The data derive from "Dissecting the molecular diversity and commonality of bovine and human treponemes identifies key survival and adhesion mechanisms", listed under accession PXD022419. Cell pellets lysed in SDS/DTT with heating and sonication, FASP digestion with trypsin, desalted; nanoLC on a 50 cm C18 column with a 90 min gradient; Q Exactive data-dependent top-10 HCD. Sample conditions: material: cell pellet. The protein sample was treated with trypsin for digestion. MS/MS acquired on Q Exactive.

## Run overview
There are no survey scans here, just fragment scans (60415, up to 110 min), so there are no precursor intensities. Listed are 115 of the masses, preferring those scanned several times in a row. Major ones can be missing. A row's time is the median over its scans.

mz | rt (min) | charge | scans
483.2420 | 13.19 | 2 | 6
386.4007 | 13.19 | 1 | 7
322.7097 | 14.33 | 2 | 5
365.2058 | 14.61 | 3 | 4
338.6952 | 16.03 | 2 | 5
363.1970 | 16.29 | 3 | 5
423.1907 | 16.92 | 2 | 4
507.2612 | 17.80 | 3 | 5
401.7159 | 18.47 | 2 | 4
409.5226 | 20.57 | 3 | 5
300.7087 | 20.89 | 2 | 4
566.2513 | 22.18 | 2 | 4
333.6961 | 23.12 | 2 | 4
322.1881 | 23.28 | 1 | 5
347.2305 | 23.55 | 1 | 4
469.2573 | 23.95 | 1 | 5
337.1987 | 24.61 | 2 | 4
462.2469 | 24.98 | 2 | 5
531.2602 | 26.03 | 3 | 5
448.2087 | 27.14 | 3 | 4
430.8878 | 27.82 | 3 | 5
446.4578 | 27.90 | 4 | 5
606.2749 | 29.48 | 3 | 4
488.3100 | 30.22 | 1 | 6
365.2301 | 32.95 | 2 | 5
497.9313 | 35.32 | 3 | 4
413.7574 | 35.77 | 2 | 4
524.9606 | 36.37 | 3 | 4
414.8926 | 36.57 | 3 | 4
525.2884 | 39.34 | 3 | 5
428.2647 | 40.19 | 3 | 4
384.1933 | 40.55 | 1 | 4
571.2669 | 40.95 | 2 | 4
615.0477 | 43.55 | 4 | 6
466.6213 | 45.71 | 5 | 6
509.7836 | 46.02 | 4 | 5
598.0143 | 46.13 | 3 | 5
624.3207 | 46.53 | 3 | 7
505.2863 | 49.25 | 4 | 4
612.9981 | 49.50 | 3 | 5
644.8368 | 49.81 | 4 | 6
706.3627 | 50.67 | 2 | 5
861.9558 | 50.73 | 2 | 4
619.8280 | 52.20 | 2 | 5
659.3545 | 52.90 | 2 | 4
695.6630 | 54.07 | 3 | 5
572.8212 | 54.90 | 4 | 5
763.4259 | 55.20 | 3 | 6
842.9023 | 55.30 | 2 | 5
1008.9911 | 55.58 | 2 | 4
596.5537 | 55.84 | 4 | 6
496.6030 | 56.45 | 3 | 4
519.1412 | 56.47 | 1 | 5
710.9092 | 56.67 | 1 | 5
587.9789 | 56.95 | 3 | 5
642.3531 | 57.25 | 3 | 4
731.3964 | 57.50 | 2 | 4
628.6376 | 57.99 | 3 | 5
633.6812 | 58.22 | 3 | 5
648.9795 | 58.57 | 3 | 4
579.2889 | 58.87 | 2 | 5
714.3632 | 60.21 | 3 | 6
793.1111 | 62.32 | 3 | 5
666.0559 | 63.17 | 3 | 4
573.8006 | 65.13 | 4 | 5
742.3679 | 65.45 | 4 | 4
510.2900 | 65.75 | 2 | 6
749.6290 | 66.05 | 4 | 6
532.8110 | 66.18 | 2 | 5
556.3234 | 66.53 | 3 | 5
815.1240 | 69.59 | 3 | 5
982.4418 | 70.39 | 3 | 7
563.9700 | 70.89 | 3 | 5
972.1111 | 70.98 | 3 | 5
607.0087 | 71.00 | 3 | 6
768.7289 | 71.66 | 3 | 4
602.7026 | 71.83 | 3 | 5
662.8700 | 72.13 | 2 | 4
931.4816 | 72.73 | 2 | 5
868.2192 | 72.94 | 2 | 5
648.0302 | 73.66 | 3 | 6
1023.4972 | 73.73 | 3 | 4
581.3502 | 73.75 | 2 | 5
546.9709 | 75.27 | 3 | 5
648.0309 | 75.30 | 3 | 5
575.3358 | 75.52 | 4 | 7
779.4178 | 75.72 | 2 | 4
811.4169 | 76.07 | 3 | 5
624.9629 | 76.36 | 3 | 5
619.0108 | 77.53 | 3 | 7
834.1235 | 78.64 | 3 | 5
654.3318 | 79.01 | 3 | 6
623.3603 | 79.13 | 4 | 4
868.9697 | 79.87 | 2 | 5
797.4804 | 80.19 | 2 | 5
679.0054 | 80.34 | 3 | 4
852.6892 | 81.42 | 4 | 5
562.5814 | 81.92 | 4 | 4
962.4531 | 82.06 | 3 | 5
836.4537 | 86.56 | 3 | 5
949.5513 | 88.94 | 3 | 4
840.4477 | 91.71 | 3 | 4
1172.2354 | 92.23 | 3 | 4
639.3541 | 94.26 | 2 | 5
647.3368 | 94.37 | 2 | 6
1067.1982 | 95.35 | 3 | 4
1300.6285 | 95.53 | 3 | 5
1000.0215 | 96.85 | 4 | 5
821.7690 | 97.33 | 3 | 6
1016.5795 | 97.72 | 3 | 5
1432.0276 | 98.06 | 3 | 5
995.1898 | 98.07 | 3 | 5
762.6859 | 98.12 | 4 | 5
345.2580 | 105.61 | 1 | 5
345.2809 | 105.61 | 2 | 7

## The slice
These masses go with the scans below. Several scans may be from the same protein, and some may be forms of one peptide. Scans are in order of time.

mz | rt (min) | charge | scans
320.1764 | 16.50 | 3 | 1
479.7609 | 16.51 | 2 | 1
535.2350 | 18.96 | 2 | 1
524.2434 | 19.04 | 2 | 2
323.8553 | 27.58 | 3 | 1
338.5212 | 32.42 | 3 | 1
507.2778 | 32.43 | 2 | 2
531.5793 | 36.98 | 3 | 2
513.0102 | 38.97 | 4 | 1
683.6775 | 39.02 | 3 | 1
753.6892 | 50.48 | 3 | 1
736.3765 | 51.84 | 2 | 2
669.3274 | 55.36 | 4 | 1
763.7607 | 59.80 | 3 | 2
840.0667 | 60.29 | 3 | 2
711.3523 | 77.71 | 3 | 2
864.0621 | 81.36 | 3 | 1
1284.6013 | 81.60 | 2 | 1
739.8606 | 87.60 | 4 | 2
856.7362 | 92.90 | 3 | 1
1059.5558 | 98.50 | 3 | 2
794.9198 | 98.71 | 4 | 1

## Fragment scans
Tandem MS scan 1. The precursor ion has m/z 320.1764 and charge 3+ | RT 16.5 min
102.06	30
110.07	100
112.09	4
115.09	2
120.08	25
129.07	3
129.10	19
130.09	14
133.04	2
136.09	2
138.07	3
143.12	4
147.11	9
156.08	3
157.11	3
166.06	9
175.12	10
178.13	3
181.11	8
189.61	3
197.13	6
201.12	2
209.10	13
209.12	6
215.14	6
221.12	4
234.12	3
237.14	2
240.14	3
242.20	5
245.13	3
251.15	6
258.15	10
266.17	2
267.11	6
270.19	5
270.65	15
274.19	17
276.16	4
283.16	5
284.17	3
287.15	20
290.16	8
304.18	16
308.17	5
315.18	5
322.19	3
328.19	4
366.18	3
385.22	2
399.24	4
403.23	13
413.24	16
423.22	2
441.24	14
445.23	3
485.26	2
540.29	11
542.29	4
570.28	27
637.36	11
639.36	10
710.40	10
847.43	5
Assigned peaks: y1 (147.11), y2 (276.16), b2 (304.18), b3 (441.24), b3^2 (221.12), b4 (570.28), y1-H2O (129.10), y1-NH3 (130.09), y2-H2O (258.15), b2-NH3 (287.15), a3 (413.24), a4 (542.29), internal HE (267.11), immonium E (102.06), immonium H (110.07), immonium R-NH3 (112.09), immonium F (120.08)
Interpretation: FRHEIEK
Conf.: very high
Competing matches: none close
Protein: CoA transferase subunit A (FUT82_03415, A0AAE6M768, Treponema phagedenis)
Probable second peptide in the scan: IHAVHEVR, charge 3, m/z 320.85; its peaks: y1 (175.12), b2 (251.15), y2 (274.19), y3 (403.23), y4 (540.29), y5 (639.36), y6 (710.40)

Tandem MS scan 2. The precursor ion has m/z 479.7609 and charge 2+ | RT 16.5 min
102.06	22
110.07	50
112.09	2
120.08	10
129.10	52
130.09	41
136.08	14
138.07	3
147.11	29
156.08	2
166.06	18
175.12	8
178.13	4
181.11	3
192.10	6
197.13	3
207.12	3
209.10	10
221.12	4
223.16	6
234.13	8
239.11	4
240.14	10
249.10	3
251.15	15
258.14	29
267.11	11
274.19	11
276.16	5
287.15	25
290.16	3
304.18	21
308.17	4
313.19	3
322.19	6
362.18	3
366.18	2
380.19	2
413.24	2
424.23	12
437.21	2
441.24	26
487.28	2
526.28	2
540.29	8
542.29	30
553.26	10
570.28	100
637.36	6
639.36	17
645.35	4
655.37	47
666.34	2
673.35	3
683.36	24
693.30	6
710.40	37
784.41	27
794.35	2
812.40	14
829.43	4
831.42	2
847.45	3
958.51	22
The same neutral mass as scan 1, in a different charge state and at about the same time. Shared peaks include that scan's b2, b3, b4, y1 and y2.
Assigned peaks: y1 (147.11), y2 (276.16), b2 (304.18), b3 (441.24), b4 (570.28), b5 (683.36), b6 (812.40), y1-H2O (129.10), y1-NH3 (130.09), y2-H2O (258.14), b2-NH3 (287.15), b4-NH3 (553.26), b5-NH3 (666.34), a3 (413.24), a4 (542.29), a5 (655.37), a6 (784.41), precursor (958.51), internal HE-CO (239.11), internal HE-H2O (249.10), internal HE (267.11), internal HEI-H2O (362.18), internal HEI (380.19), immonium E (102.06), immonium H (110.07), immonium R-NH3 (112.09), immonium F (120.08)
Interpretation: FRHEIEK
Conf.: very high
Competing matches: none close
Protein: CoA transferase subunit A (FUT82_03415, A0AAE6M768, Treponema phagedenis)

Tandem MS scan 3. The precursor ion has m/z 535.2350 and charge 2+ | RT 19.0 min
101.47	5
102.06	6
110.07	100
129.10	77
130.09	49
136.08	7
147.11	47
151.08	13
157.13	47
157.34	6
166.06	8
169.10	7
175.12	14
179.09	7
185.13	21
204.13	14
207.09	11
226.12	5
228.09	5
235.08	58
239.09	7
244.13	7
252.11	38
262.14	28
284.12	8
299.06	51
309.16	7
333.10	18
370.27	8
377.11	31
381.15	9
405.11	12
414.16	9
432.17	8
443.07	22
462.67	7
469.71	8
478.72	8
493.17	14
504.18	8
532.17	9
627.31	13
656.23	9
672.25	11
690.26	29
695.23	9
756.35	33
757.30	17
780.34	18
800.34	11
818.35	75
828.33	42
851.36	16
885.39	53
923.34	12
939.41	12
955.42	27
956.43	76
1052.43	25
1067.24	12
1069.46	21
Assigned peaks: y1 (147.11), y2 (262.14), y6 (818.35), y7 (955.42), b2 (252.11), b3 (381.15), b4 (532.17), b5 (695.23), b7 (923.34), y1-H2O (129.10), y1-NH3 (130.09), y2-H2O (244.13), y6-H2O (800.34), b2-NH3 (235.08), a4 (504.18), precursor (1069.46), immonium E (102.06), immonium H (110.07), immonium Y (136.08)
Interpretation: NHEEYLDK plus a sodium ion in place of a proton (+21.982 Da), site not determined
Conf.: high
Competing matches: none close
Protein: CoA transferase subunit A (FUT82_03415, A0AAE6M768, Treponema phagedenis)

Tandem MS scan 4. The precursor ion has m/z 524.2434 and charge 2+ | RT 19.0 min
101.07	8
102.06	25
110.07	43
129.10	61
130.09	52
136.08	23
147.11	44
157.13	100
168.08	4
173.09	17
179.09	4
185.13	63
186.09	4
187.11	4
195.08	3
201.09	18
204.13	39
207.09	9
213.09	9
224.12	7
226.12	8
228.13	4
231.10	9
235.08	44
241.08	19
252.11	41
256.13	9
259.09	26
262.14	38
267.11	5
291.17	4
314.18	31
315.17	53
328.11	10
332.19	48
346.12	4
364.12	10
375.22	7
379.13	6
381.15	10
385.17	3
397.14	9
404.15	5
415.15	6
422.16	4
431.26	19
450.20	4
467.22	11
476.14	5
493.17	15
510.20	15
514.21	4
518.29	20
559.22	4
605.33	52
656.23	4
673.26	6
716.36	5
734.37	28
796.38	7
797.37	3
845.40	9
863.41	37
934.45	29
Against scan 3, this peptide measures about 21.98 Da lighter. Shared peaks include scan 3's b2, b3, y1 and y2. Shifted by that mass: that scan's b4 to 510.20, b5 to 673.26, y6 to 796.38.
Assigned peaks: y1 (147.11), y2 (262.14), y3 (375.22), y6 (796.38), y7^2 (467.22), b2 (252.11), b3 (381.15), b4 (510.20), b5 (673.26), y1-H2O (129.10), y1-NH3 (130.09), b2-NH3 (235.08), b3-NH3 (364.12), b4-NH3 (493.17), b5-NH3 (656.23), a2 (224.12), internal EEY-H2O (404.15), internal EEY (422.16), internal HEEY (559.22), immonium E (102.06), immonium H (110.07), immonium Y (136.08)
Interpretation: NHEEYLDK
Conf.: very high
Competing matches: none close
Protein: CoA transferase subunit A (FUT82_03415, A0AAE6M768, Treponema phagedenis)
Probable second peptide in the scan: LAEESSVQGK, charge 2, m/z 524.27; its peaks: b2 (185.13), y2 (204.13), y3 (332.19), y4 (431.26), y5 (518.29), y6 (605.33), y7 (734.37), y8 (863.41), y9 (934.45)

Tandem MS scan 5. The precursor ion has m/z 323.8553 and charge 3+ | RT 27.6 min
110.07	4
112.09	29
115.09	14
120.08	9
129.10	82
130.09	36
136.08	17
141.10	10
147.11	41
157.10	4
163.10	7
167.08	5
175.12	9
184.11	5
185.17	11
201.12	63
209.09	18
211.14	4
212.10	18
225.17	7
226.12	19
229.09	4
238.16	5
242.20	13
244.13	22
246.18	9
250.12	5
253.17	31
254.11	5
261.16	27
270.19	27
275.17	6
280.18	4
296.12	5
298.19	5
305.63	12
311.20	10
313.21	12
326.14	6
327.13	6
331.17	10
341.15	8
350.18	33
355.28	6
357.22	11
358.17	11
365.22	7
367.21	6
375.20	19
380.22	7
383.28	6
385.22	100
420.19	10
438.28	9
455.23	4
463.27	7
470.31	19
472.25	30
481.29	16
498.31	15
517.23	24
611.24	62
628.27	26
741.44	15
Assigned peaks: y1 (147.11), y2 (261.16), y3 (375.20), y4 (472.25), y6 (741.44), b3 (385.22), b4 (498.31), y1-H2O (129.10), y1-NH3 (130.09), y2-NH3 (244.13), y3-NH3 (358.17), y4-NH3 (455.23), b3-H2O (367.21), b3-H2O^2 (184.11), a2 (201.12), a3 (357.22), a4 (470.31), internal PNN (326.14), internal LRL (383.28), internal RLPN (481.29), immonium R-NH3 (112.09)
Interpretation: DLRLPNNK
Conf.: very high
Competing matches: none close
Protein: CoA transferase subunit A (FUT82_03415, A0AAE6M768, Treponema phagedenis)

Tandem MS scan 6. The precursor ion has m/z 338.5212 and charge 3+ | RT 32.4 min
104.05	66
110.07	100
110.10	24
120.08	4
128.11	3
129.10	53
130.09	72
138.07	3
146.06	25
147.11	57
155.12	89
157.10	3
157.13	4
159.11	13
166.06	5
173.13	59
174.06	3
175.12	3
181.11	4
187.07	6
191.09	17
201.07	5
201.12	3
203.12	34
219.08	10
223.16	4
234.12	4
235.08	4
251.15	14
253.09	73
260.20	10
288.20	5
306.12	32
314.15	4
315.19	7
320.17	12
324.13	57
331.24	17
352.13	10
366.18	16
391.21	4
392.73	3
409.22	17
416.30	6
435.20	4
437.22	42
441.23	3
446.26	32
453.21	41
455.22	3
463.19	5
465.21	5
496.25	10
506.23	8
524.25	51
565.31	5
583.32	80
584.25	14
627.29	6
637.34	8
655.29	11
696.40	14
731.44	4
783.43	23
Assigned peaks: y1 (147.11), y2 (260.20), y3 (331.24), y4 (446.26), y5 (583.32), y6 (696.40), y7 (783.43), y1-H2O (129.10), y1-NH3 (130.09), y5-H2O (565.31), a2 (203.12), internal HDA (324.13), internal LHD (366.18), internal LHDA (437.22), internal SLHD (453.21), immonium M (104.05), immonium H (110.07)
Interpretation: VMSLHDAIK
Conf.: very high
Competing matches: none close
Protein: CoA transferase subunit A (FUT82_03415, A0AAE6M768, Treponema phagedenis)

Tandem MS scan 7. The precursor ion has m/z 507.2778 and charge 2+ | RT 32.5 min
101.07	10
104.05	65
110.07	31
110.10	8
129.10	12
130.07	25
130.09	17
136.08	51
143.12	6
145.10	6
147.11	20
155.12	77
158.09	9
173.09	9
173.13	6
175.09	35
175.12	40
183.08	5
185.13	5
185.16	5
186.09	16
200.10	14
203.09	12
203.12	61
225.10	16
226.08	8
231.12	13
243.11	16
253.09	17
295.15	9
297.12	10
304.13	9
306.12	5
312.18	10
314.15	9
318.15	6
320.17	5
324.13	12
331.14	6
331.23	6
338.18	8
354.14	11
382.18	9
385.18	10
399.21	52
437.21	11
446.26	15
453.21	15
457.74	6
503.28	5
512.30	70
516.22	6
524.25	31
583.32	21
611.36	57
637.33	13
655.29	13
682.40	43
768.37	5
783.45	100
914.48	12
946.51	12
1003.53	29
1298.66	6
The same neutral mass as scan 6, at another charge and at about the same time. Recurring here: that scan's y1, y3, y4 and y5.
Assigned peaks: y1 (147.11), y3 (331.23), y4 (446.26), y5 (583.32), y8 (914.48), y8^2 (457.74), b2 (231.12), b3 (318.15), y1-H2O (129.10), y1-NH3 (130.09), a2 (203.12), internal SLH-H2O (320.17), internal HDA (324.13), internal SLH (338.18), internal LHDA (437.21), internal SLHD (453.21), immonium M (104.05), immonium H (110.07)
Interpretation: VMSLHDAIK
Conf.: very high
Competing matches: none close
Protein: CoA transferase subunit A (FUT82_03415, A0AAE6M768, Treponema phagedenis)
Probable second peptide in the scan: MAQNAGYTAVISHR, charge 3, m/z 506.92; its peaks: y1 (175.12), b2 (203.09), y2 (312.18), b3 (331.14), y3 (399.21), y4 (512.30), b5 (516.22), y5 (611.36), y6 (682.40), y7 (783.45), y8 (946.51), y9 (1003.53)

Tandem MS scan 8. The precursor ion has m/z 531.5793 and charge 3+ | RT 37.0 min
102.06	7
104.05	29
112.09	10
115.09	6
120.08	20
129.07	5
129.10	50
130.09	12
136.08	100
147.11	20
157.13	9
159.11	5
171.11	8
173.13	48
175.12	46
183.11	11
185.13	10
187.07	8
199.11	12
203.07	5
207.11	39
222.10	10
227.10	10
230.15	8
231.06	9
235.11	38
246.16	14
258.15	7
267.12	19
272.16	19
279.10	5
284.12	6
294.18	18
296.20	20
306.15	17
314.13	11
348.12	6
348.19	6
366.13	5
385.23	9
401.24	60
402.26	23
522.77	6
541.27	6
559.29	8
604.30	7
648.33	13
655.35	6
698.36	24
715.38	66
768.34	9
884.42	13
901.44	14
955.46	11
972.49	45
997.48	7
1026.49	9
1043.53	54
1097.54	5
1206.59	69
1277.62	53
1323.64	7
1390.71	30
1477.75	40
Assigned peaks: y1 (147.11), y2 (294.18), y6 (768.34), y8 (997.48), y1-H2O (129.10), y1-NH3 (130.09), a2 (267.12), immonium E (102.06), immonium M (104.05), immonium F (120.08), immonium Y (136.08)
Interpretation: MYDSVTKTEEDFK
Conf.: high
Competing matches: none close
Protein: CoA transferase subunit A (FUT82_03415, A0AAE6M768, Treponema phagedenis)
Probable second peptide in the scan: ISLAYAAGEPTDARR, charge 3, m/z 530.95; its peaks: y1 (175.12), y3 (402.26), y6 (715.38), y9 (972.49), y10 (1043.53), y11 (1206.59), y12 (1277.62), y13 (1390.71), y14 (1477.75)

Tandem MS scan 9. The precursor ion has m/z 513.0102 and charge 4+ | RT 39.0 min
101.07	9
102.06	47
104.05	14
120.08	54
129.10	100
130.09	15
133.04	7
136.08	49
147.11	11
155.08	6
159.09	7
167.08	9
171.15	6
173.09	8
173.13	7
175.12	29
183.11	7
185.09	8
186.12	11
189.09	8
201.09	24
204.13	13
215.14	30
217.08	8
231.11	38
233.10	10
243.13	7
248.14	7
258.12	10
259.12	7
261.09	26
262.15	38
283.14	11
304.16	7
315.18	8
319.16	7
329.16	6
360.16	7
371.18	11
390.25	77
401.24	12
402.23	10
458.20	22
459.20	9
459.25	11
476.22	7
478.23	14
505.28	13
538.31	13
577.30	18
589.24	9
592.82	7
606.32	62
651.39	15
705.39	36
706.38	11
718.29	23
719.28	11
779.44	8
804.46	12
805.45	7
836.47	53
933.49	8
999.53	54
Assigned peaks: y1 (175.12), a3 (402.23), immonium E (102.06), immonium C(cam) (133.04)
Interpretation: RC(cam)IVTC(cam)EELVDEKEIR
Conf.: low
Competing matches: none close
Protein: CoA transferase subunit A (FUT82_03415, A0AAE6M768, Treponema phagedenis), if the peptide is right
Probable second peptide in the scan: QFAEMEVVTDSRK, charge 3, m/z 513.92; its peaks: y1 (147.11), y3 (390.25), b4 (476.22), y5 (606.32), y6 (705.39), y7 (804.46)

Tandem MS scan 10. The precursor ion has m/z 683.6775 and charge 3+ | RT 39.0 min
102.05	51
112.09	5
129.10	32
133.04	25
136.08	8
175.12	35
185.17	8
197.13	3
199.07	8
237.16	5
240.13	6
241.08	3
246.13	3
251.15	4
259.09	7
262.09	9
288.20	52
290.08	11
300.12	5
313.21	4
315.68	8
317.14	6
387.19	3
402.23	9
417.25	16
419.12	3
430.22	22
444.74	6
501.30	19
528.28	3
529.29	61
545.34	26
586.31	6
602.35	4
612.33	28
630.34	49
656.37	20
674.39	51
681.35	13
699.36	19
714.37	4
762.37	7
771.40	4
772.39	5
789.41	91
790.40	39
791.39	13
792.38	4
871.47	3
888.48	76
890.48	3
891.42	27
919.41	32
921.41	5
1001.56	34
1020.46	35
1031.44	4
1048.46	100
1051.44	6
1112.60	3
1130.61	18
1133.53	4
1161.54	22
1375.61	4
Assigned peaks: y1 (175.12), y2 (288.20), y3 (417.25), y4 (545.34), y5 (674.39), y6 (789.41), y7 (888.48), y7^2 (444.74), y8 (1001.56), y9 (1130.61), b2 (317.14), b3 (430.22), b4 (529.29), b5 (630.34), b5^2 (315.68), b7 (919.41), b8 (1048.46), b9 (1161.54), y5-H2O (656.37), y6-H2O (771.40), y6-NH3 (772.39), y9-H2O (1112.60), b2-NH3 (300.12), b5-H2O (612.33), b8-NH3 (1031.44), a3 (402.23), a4 (501.30), a7 (891.42), a8 (1020.46), internal EE-H2O (241.08), internal EE (259.09), internal TC(cam) (262.09), internal C(cam)E (290.08), internal EKE (387.19), internal C(cam)EE (419.12), immonium R-NH3 (112.09), immonium C(cam) (133.04)
Interpretation: RC(cam)IVTC(cam)EELVDEKEIR
Conf.: very high
Competing matches: none close
Protein: CoA transferase subunit A (FUT82_03415, A0AAE6M768, Treponema phagedenis)

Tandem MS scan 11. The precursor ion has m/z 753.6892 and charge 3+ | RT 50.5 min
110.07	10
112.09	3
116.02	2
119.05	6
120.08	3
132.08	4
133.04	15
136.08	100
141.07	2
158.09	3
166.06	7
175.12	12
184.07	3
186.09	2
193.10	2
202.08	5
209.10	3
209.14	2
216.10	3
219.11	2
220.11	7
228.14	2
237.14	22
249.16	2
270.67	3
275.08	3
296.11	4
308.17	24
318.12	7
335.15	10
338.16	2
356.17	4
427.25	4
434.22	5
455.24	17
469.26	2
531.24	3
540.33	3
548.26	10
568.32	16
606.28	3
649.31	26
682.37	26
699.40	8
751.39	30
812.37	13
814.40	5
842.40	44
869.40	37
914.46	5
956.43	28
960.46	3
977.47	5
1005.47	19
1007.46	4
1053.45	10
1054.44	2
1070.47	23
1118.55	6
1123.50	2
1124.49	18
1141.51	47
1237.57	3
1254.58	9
Assigned peaks: y1 (175.12), y2 (335.15), y3 (434.22), y4 (548.26), y5 (649.31), y6 (812.37), y7 (869.40), y8 (956.43), y9 (1070.47), y10 (1141.51), y11 (1254.58), b2 (237.14), b3 (308.17), b4 (455.24), b5 (568.32), b6 (682.37), b7 (842.40), b8 (1005.47), b9 (1118.55), y1-NH3 (158.09), y2-NH3 (318.12), y4-NH3 (531.24), y9-NH3 (1053.45), y10-H2O (1123.50), y10-NH3 (1124.49), y11-NH3 (1237.57), a2 (209.14), a4 (427.25), a5 (540.33), a7 (814.40), a8 (977.47), internal NS-H2O (184.07), internal AN (186.09), internal NS (202.08), internal HA (209.10), internal TN (216.10), internal AF (219.11), internal IN (228.14), internal NC(cam) (275.08), internal HAF (356.17), internal HAFI (469.26), immonium H (110.07), immonium R-NH3 (112.09), immonium F (120.08), immonium C(cam) (133.04), immonium Y (136.08)
Interpretation: VHAFINC(cam)YIANSGYTNVC(cam)R
Conf.: very high
Competing matches: none close
Protein: CoA transferase subunit A (FUT82_03415, A0AAE6M768, Treponema phagedenis)

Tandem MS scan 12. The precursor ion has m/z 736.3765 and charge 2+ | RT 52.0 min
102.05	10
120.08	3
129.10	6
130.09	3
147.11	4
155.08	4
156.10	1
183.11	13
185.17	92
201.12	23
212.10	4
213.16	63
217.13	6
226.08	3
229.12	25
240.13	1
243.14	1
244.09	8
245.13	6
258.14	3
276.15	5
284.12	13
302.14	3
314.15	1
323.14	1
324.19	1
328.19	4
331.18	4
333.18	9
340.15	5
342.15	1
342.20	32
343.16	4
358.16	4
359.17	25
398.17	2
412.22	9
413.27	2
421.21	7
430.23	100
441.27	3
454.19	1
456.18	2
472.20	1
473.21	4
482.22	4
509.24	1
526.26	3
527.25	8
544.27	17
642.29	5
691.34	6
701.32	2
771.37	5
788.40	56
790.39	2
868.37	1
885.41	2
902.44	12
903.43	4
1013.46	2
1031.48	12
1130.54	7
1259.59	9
Assigned peaks: y1 (147.11), y2 (276.15), y3 (333.18), y4 (430.23), y5 (544.27), y6 (691.34), y7 (788.40), y8 (902.44), y9 (1031.48), y10 (1130.54), y11 (1259.59), b2 (213.16), b3 (342.20), b4 (441.27), y1-H2O (129.10), y1-NH3 (130.09), y2-H2O (258.14), y4-H2O (412.22), y5-H2O (526.26), y5-NH3 (527.25), y7-NH3 (771.37), y8-NH3 (885.41), y9-H2O (1013.46), b3-H2O (324.19), a2 (185.17), a4 (413.27), internal PG (155.08), internal VE-CO (201.12), internal NP (212.10), internal PF-CO (217.13), internal EN-H2O (226.08), internal VE (229.12), internal EN (244.09), internal PF (245.13), internal PGE (284.12), internal VEV (328.19), internal EVE-H2O (340.15), internal VEN (343.16), internal EVE (358.16), internal NPF (359.17), internal NPGE (398.17), internal NPFN (473.21), internal PFNPGE (642.29), immonium E (102.05), immonium F (120.08)
Interpretation: LVEVENPFNPGEK
Conf.: very high
Competing matches: none close
Protein: CoA transferase subunit A (FUT82_03415, A0AAE6M768, Treponema phagedenis)

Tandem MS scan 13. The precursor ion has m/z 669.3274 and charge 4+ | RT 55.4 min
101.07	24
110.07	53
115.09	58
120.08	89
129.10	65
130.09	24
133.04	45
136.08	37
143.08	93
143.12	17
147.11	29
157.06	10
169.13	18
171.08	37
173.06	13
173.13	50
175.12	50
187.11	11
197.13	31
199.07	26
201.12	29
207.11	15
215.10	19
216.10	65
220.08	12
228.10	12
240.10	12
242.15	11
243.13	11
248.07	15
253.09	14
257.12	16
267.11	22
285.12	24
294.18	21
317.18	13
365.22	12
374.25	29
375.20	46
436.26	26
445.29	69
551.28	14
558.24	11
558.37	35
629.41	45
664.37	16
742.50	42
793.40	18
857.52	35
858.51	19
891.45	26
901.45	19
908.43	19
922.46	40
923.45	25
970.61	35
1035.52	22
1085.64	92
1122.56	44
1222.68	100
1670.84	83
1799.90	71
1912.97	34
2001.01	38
Assigned peaks: y1 (175.12), y3 (374.25), y4 (445.29), y5 (558.37), y6 (629.41), y7 (742.50), y8 (857.52), y9 (970.61), y10 (1085.64), y11 (1222.68), y15 (1670.84), y16 (1799.90), y17 (1912.97), b2 (143.08), b3 (242.15), y16-H2O^2 (891.45), a2 (115.09), internal DG (173.06), internal SI-CO (173.13), internal VD-CO (187.11), internal SI (201.12), internal VD (215.10), internal C(cam)S-CO (220.08), internal IE (243.13), internal C(cam)S (248.07), internal HD (253.09), immonium H (110.07), immonium F (120.08), immonium C(cam) (133.04)
Interpretation: AAVDGTC(cam)SIEGDEFHDIDIAIAAKR
Conf.: very high
Competing matches: none close
Protein: CoA transferase subunit A (FUT82_03415, A0AAE6M768, Treponema phagedenis)

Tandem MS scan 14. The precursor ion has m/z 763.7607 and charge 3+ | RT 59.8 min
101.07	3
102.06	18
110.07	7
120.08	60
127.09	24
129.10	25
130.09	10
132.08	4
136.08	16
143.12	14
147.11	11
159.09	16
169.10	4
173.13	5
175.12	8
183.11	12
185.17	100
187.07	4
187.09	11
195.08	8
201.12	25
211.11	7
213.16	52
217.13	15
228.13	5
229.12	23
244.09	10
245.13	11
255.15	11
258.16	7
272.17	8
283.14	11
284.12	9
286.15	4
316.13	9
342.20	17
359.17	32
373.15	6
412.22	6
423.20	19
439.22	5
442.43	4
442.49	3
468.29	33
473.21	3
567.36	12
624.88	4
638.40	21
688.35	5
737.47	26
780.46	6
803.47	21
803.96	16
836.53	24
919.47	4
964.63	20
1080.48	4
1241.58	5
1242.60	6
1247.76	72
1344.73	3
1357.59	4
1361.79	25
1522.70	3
Against scan 12, the neutral mass is about 817.52 Da heavier. Shared peaks include that scan's b2 and b3. Shifted by that mass: scan 12's y1 to 964.63 (y9 here), y4 to 1247.76 (y12 here), y5 to 1361.79 (y13 here).
Assigned peaks: y1 (175.12), y2 (272.17), y4 (468.29), y5 (567.36), y6 (638.40), y7 (737.47), y8 (836.53), y9 (964.63), y12 (1247.76), y13 (1361.79), y15^2 (803.47), b2 (213.16), b3 (342.20), y2-NH3 (255.15), a2 (185.17), internal GE (187.07), internal VE-CO (201.12), internal VE-H2O (211.11), internal PF-CO (217.13), internal VE (229.12), internal EN (244.09), internal PF (245.13), internal PGE (284.12), internal NPF (359.17), internal PGEK (412.22), internal NPFN (473.21), immonium E (102.06), immonium F (120.08)
Interpretation: LVEVENPFNPGEKVVAVPVPR
Conf.: very high
Competing matches: none close
Protein: CoA transferase subunit A (FUT82_03415, A0AAE6M768, Treponema phagedenis)

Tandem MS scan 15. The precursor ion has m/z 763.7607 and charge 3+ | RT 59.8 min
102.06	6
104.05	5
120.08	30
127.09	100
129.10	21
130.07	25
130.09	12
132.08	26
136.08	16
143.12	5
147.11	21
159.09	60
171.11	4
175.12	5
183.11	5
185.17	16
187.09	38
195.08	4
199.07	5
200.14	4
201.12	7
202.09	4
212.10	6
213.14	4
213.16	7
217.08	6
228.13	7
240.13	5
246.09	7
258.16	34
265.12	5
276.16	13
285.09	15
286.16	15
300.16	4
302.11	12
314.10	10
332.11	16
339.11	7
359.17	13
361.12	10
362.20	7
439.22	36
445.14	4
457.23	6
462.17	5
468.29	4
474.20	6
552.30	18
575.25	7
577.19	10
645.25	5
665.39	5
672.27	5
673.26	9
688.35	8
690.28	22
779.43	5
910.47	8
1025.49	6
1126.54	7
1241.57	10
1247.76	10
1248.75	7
Same precursor as scan 14 and at about the same time. Shared peaks include that scan's b2, y1, y4 and y12.
Assigned peaks: y1 (175.12), y4 (468.29), y12 (1247.76), b2 (213.16), b5-H2O (552.30), b8-H2O (910.47), b9-NH3 (1025.49), a2 (185.17), immonium E (102.06), immonium F (120.08)
Interpretation: LVEVENPFNPGEKVVAVPVPR
Conf.: low
Competing matches: none close
Protein: CoA transferase subunit A (FUT82_03415, A0AAE6M768, Treponema phagedenis), if the peptide is right
Probable second peptide in the scan: VWDTDMNLIYEK, charge 2, m/z 763.87; its peaks: y1 (147.11), y2 (276.16), b2 (286.16), y3 (439.22), y5 (665.39), y6 (779.43), y10 (1241.57)

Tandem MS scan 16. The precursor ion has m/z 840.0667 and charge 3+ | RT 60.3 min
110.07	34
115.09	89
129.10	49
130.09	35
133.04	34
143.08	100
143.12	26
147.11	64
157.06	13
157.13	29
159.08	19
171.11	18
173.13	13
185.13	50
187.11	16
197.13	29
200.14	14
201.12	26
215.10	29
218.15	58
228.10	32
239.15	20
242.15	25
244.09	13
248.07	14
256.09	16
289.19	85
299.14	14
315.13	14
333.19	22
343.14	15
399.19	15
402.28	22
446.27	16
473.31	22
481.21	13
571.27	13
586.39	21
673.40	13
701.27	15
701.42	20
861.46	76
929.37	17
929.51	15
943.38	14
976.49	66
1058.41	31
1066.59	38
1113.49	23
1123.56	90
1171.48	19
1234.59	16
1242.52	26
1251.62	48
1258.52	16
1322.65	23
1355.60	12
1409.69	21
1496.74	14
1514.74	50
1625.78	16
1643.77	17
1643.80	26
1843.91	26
Against scan 13, this peptide measures about 156.10 Da lighter. Recurring here: scan 13's b2 and b3. Shifted by that mass: that scan's y3 to 218.15 (y2 here), y4 to 289.19 (y3 here), y5 to 402.28 (y4 here), y6 to 473.31 (y5 here), y7 to 586.39 (y6 here).
Assigned peaks: y1 (147.11), y2 (218.15), y3 (289.19), y4 (402.28), y5 (473.31), y6 (586.39), y7 (701.42), y10 (1066.59), y14 (1514.74), y15 (1643.80), y17 (1843.91), b2 (143.08), b3 (242.15), y1-H2O (129.10), y1-NH3 (130.09), y2-H2O (200.14), y2-NH3 (201.12), y14-H2O (1496.74), y15-H2O (1625.78), a2 (115.09), internal AV-CO (143.12), internal IA-CO (157.13), internal GT (159.08), internal AV (171.11), internal IA (185.13), internal VD-CO (187.11), internal VD (215.10), internal C(cam)S (248.07), internal HDID (481.21), immonium H (110.07), immonium C(cam) (133.04)
Interpretation: AAVDGTC(cam)SIEGDEFHDIDIAIAAK
Conf.: very high
Competing matches: none close
Protein: CoA transferase subunit A (FUT82_03415, A0AAE6M768, Treponema phagedenis)

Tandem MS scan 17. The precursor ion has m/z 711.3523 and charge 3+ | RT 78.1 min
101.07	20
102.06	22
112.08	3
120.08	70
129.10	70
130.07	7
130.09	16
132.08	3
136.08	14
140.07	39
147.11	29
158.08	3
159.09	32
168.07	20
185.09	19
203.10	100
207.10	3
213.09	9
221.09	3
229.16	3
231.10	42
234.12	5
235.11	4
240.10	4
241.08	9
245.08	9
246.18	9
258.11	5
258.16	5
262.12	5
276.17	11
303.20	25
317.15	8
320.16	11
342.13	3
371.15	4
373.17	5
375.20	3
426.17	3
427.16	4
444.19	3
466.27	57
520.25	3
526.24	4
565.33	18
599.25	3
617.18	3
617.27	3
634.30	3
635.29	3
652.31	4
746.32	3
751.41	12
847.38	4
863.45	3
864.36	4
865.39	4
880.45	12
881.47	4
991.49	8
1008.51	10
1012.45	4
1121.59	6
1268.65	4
Assigned peaks: y1 (147.11), y2 (246.18), y3 (303.20), y4 (466.27), y5 (565.33), y6 (751.41), y7 (880.45), y8 (1008.51), y9 (1121.59), y10 (1268.65), b2 (231.10), b7 (864.36), y1-H2O (129.10), y1-NH3 (130.09), y2-NH3 (229.16), y8-NH3 (991.49), b2-H2O (213.09), b3-H2O (342.13), a2 (203.10), internal YG (221.09), internal NF-CO (234.12), internal QE-H2O (240.10), internal ED (245.08), internal QE (258.11), internal NF (262.12), internal FK (276.17), internal VYG (320.16), internal NFL (375.20), internal QEW-H2O (426.17), internal QEW (444.19), immonium Q (101.07), immonium E (102.06), immonium F (120.08), immonium Y (136.08), immonium W (159.09)
Interpretation: TEEDFKNFLQEWVYGVK
Conf.: very high
Competing matches: none close
Protein: CoA transferase subunit A (FUT82_03415, A0AAE6M768, Treponema phagedenis)

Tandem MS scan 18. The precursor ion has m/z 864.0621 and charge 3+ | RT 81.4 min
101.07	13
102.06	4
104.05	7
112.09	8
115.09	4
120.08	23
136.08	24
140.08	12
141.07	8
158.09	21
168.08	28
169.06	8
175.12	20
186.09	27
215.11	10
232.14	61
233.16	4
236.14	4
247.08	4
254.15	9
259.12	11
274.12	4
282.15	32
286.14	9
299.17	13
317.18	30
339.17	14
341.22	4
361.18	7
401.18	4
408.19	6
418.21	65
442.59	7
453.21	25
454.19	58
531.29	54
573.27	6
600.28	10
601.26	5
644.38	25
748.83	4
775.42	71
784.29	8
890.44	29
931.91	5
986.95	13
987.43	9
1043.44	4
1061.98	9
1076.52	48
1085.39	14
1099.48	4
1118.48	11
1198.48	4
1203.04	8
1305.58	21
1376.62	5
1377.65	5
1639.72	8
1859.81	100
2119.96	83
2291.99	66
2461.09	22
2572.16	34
Assigned peaks: y1 (175.12), y2 (232.14), y3 (361.18), y4 (418.21), y5 (531.29), y6 (644.38), y7 (775.42), y8 (890.44), y9 (1076.52), y16 (1639.72), y18 (1859.81), y19^2 (986.95), y20 (2119.96), y22 (2291.99), y23^2 (1203.04), b2 (186.09), b3 (299.17), b15 (1377.65), y2-NH3 (215.11), y4-NH3 (401.18), b2-H2O (168.08), b2-NH3 (169.06), b3-NH3 (282.15), b4-NH3 (339.17), b5-H2O (453.21), b5-NH3 (454.19), b6-H2O (600.28), b6-NH3 (601.26), a1 (101.07), a2 (158.09), internal DM (247.08), internal LGD (286.14), immonium E (102.06), immonium M (104.05), immonium R-NH3 (112.09), immonium F (120.08), immonium Y (136.08)
Interpretation: QGLGDFIGYSGPAGGDWDMLIGEGR and a sodium ion in place of a proton (+21.982 Da), position not fixed by the fragments
Conf.: high
Competing matches: none close
Protein: CoA transferase subunit A (FUT82_03415, A0AAE6M768, Treponema phagedenis)

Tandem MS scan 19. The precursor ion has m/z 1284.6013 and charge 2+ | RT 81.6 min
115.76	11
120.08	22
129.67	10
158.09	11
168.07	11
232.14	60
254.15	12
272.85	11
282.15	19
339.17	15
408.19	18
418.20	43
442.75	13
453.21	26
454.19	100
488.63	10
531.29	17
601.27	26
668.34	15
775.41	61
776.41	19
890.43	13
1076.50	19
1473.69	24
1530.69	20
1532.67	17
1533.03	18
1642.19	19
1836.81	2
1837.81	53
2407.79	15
Compared with scan 18, this peptide measures about 21.98 Da lighter. The peaks in common include scan 18's y2, y4, y5, y7 and y8. Shifted by that mass: scan 18's y18 to 1837.81.
Assigned peaks: y2 (232.14), y4 (418.20), y5 (531.29), y7 (775.41), y8 (890.43), y14 (1473.69), y15 (1530.69), y18 (1837.81), b2-H2O (168.07), b3-NH3 (282.15), b4-NH3 (339.17), b5-H2O (453.21), b5-NH3 (454.19), b6-NH3 (601.27), a2 (158.09), immonium F (120.08)
Interpretation: QGLGDFIGYSGPAGGDWDMLIGEGR
Conf.: high
Competing matches: none close
Protein: CoA transferase subunit A (FUT82_03415, A0AAE6M768, Treponema phagedenis)

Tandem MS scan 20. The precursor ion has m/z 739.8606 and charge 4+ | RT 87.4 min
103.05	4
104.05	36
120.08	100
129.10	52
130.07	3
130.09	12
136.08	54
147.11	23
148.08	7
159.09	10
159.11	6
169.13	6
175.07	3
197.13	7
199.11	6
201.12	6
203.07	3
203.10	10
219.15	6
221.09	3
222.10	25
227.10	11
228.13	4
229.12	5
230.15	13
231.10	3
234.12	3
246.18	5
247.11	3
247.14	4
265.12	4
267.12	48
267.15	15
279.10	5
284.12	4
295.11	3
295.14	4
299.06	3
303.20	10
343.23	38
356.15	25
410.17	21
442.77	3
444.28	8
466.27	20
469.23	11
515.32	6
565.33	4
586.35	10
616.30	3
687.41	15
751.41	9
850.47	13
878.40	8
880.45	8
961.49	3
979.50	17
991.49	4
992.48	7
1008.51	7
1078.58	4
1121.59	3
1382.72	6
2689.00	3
Against scan 17, the neutral mass is about 824.38 Da heavier. The peaks in common include that scan's y2, y3, y4, y5, y6, y7, y8 and y9.
Assigned peaks: y1 (147.11), y2 (246.18), y3 (303.20), y4 (466.27), y5 (565.33), y6 (751.41), y7 (880.45), y8 (1008.51), y9 (1121.59), y11 (1382.72), b2 (295.11), y1-H2O (129.10), y1-NH3 (130.09), y8-NH3 (991.49), a2 (267.12), internal DS-CO (175.07), internal VT (201.12), internal DS (203.07), internal TE-CO (203.10), internal YG (221.09), internal TK (230.15), internal TE (231.10), internal YD (279.10), immonium M (104.05), immonium F (120.08), immonium Y (136.08), immonium W (159.09)
Interpretation: MYDSVTKTEEDFKNFLQEWVYGVK
Conf.: high
Competing matches: none close
Protein: CoA transferase subunit A (FUT82_03415, A0AAE6M768, Treponema phagedenis)
Probable second peptide in the scan: FFDLPEEIFVEYTAATPVK, charge 3, m/z 739.38; its peaks: b2 (295.14), y3 (343.23), b3 (410.17), y4 (444.28), y5 (515.32), y6 (586.35), y7 (687.41), y8 (850.47), b7 (878.40), y10 (1078.58)

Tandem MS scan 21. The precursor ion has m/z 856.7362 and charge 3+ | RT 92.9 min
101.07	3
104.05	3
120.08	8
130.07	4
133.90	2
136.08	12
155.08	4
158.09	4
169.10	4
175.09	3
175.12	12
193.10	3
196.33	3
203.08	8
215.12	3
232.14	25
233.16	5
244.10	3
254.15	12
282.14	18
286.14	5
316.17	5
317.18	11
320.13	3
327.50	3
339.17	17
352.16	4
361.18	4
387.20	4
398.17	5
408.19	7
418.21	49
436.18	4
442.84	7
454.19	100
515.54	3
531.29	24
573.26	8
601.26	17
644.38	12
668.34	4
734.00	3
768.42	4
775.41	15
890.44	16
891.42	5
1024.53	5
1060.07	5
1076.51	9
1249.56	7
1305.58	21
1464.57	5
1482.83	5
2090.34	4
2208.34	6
Same neutral mass as scan 19, at another charge, but 11 min later. The peaks in common include scan 19's y2, y4, y5, y7 and y8.
Assigned peaks: y1 (175.12), y2 (232.14), y3 (361.18), y4 (418.21), y5 (531.29), y6 (644.38), y7 (775.41), y8 (890.44), y9 (1076.51), y12 (1305.58), y2-NH3 (215.12), b3-NH3 (282.14), b4-NH3 (339.17), b5-NH3 (454.19), b6-NH3 (601.26), a1 (101.07), a2 (158.09), internal GP (155.08), internal PA (169.10), internal LGD (286.14), internal GDF (320.13), internal PAGGD (398.17), immonium M (104.05), immonium F (120.08), immonium Y (136.08)
Interpretation: QGLGDFIGYSGPAGGDWDMLIGEGR
Conf.: high
Competing matches: none close
Protein: CoA transferase subunit A (FUT82_03415, A0AAE6M768, Treponema phagedenis)

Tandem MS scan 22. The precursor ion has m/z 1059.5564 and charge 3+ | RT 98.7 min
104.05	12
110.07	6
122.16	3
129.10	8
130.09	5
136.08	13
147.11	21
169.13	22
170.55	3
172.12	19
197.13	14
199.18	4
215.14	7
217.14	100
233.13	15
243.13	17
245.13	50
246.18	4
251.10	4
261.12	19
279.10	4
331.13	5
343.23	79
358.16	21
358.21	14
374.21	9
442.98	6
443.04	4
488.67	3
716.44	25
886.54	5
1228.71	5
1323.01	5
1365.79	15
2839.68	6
Assigned peaks: y1 (147.11), y2 (246.18), y3 (343.23), y6 (716.44), y8 (886.54), y12 (1228.71), y13 (1365.79), b2 (245.13), b3 (358.21), y1-H2O (129.10), y1-NH3 (130.09), a2 (217.14), internal PV-CO (169.13), internal PV (197.13), internal LE-CO (215.14), internal LE (243.13), internal YS (251.10), internal LM(ox) (261.12), internal SQD (331.13), internal LED (358.16), internal LM(ox)L (374.21), immonium M (104.05), immonium H (110.07), immonium Y (136.08)
Interpretation: MLLEDYSQDVLM(ox)LMLHASALGLPYLPVK
Conf.: low
Competing matches: MLLEDYSQDVLMLM(ox)LHASALGLPYLPVK (low)
The peaks do not settle the modification site.
Protein: CoA transferase subunit A (FUT82_03415, A0AAE6M768, Treponema phagedenis)

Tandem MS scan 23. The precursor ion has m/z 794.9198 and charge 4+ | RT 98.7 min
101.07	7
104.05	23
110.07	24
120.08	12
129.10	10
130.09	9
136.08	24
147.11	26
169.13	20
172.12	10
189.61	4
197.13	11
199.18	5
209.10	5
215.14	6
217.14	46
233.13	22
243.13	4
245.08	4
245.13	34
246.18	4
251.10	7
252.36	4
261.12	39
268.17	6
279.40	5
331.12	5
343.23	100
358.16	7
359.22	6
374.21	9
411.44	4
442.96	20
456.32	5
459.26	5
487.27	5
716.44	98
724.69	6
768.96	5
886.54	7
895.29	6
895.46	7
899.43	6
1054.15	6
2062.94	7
Assigned peaks: y1 (147.11), y2 (246.18), y3 (343.23), y4 (456.32), y6 (716.44), y8 (886.54), b2 (245.13), y1-H2O (129.10), y1-NH3 (130.09), a2 (217.14), internal PV-CO (169.13), internal PV (197.13), internal PY-CO (233.13), internal ED (245.08), internal YS (251.10), internal PY (261.12), internal GLP (268.17), internal SQD (331.12), internal LED (358.16), internal LM(ox)L (374.21), immonium Q (101.07), immonium M (104.05), immonium H (110.07), immonium Y (136.08)
Interpretation: MLLEDYSQDVLMLM(ox)LHASALGLPYLPVK
Conf.: very low
Competing matches: MLLEDYSQDVLM(ox)LMLHASALGLPYLPVK (very low); M(ox)LLEDYSQDVLMLMLHASALGLPYLPVK (very low)
The peaks do not settle the modification site.
Protein: CoA transferase subunit A (FUT82_03415, A0AAE6M768, Treponema phagedenis)

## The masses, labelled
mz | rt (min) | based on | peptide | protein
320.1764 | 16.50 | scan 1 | FRHEIEK | CoA transferase subunit A (A0AAE6M768)
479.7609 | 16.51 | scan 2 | FRHEIEK | CoA transferase subunit A (A0AAE6M768)
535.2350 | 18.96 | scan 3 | NHEEYLDK + a sodium ion in place of a proton (+21.982 Da) (site open) | CoA transferase subunit A (A0AAE6M768)
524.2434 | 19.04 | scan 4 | NHEEYLDK | CoA transferase subunit A (A0AAE6M768)
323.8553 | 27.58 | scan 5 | DLRLPNNK | CoA transferase subunit A (A0AAE6M768)
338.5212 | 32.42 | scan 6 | VMSLHDAIK | CoA transferase subunit A (A0AAE6M768)
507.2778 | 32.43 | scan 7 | VMSLHDAIK | CoA transferase subunit A (A0AAE6M768)
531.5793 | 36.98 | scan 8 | MYDSVTKTEEDFK | CoA transferase subunit A (A0AAE6M768)
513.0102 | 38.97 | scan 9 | RC(cam)IVTC(cam)EELVDEKEIR (only a guess) | CoA transferase subunit A (A0AAE6M768), if the peptide is right
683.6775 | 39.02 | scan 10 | RC(cam)IVTC(cam)EELVDEKEIR | CoA transferase subunit A (A0AAE6M768)
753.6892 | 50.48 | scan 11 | VHAFINC(cam)YIANSGYTNVC(cam)R | CoA transferase subunit A (A0AAE6M768)
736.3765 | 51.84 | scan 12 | LVEVENPFNPGEK | CoA transferase subunit A (A0AAE6M768)
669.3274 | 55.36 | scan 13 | AAVDGTC(cam)SIEGDEFHDIDIAIAAKR | CoA transferase subunit A (A0AAE6M768)
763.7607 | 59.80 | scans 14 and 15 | LVEVENPFNPGEKVVAVPVPR | CoA transferase subunit A (A0AAE6M768)
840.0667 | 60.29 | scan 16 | AAVDGTC(cam)SIEGDEFHDIDIAIAAK | CoA transferase subunit A (A0AAE6M768)
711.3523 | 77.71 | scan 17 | TEEDFKNFLQEWVYGVK | CoA transferase subunit A (A0AAE6M768)
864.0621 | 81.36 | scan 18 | QGLGDFIGYSGPAGGDWDMLIGEGR plus a sodium ion in place of a proton (+21.982 Da), site not determined | CoA transferase subunit A (A0AAE6M768)
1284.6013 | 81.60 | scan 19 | QGLGDFIGYSGPAGGDWDMLIGEGR | CoA transferase subunit A (A0AAE6M768)
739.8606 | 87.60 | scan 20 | MYDSVTKTEEDFKNFLQEWVYGVK | CoA transferase subunit A (A0AAE6M768)
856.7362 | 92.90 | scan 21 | QGLGDFIGYSGPAGGDWDMLIGEGR | CoA transferase subunit A (A0AAE6M768)
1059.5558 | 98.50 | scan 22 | MLLEDYSQDVLM(ox)LMLHASALGLPYLPVK (site uncertain) | CoA transferase subunit A (A0AAE6M768)
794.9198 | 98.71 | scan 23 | MLLEDYSQDVLMLM(ox)LHASALGLPYLPVK (site uncertain) | CoA transferase subunit A (A0AAE6M768)

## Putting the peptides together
- Scans 1, 2, 3, 4, 5, 6, 7, 8, 10, 11, 12, 13, 14, 16, 17, 18, 19, 20, 21, 22 and 23: 15 peptides of CoA transferase subunit A (FUT82_03415, A0AAE6M768, Treponema phagedenis). These scans cover residues 4-12, 42-85, 87-93, 97-124, 145-173, 184-223 and 264-295 of its 321 residues. Scans 9 and 15 may belong here too.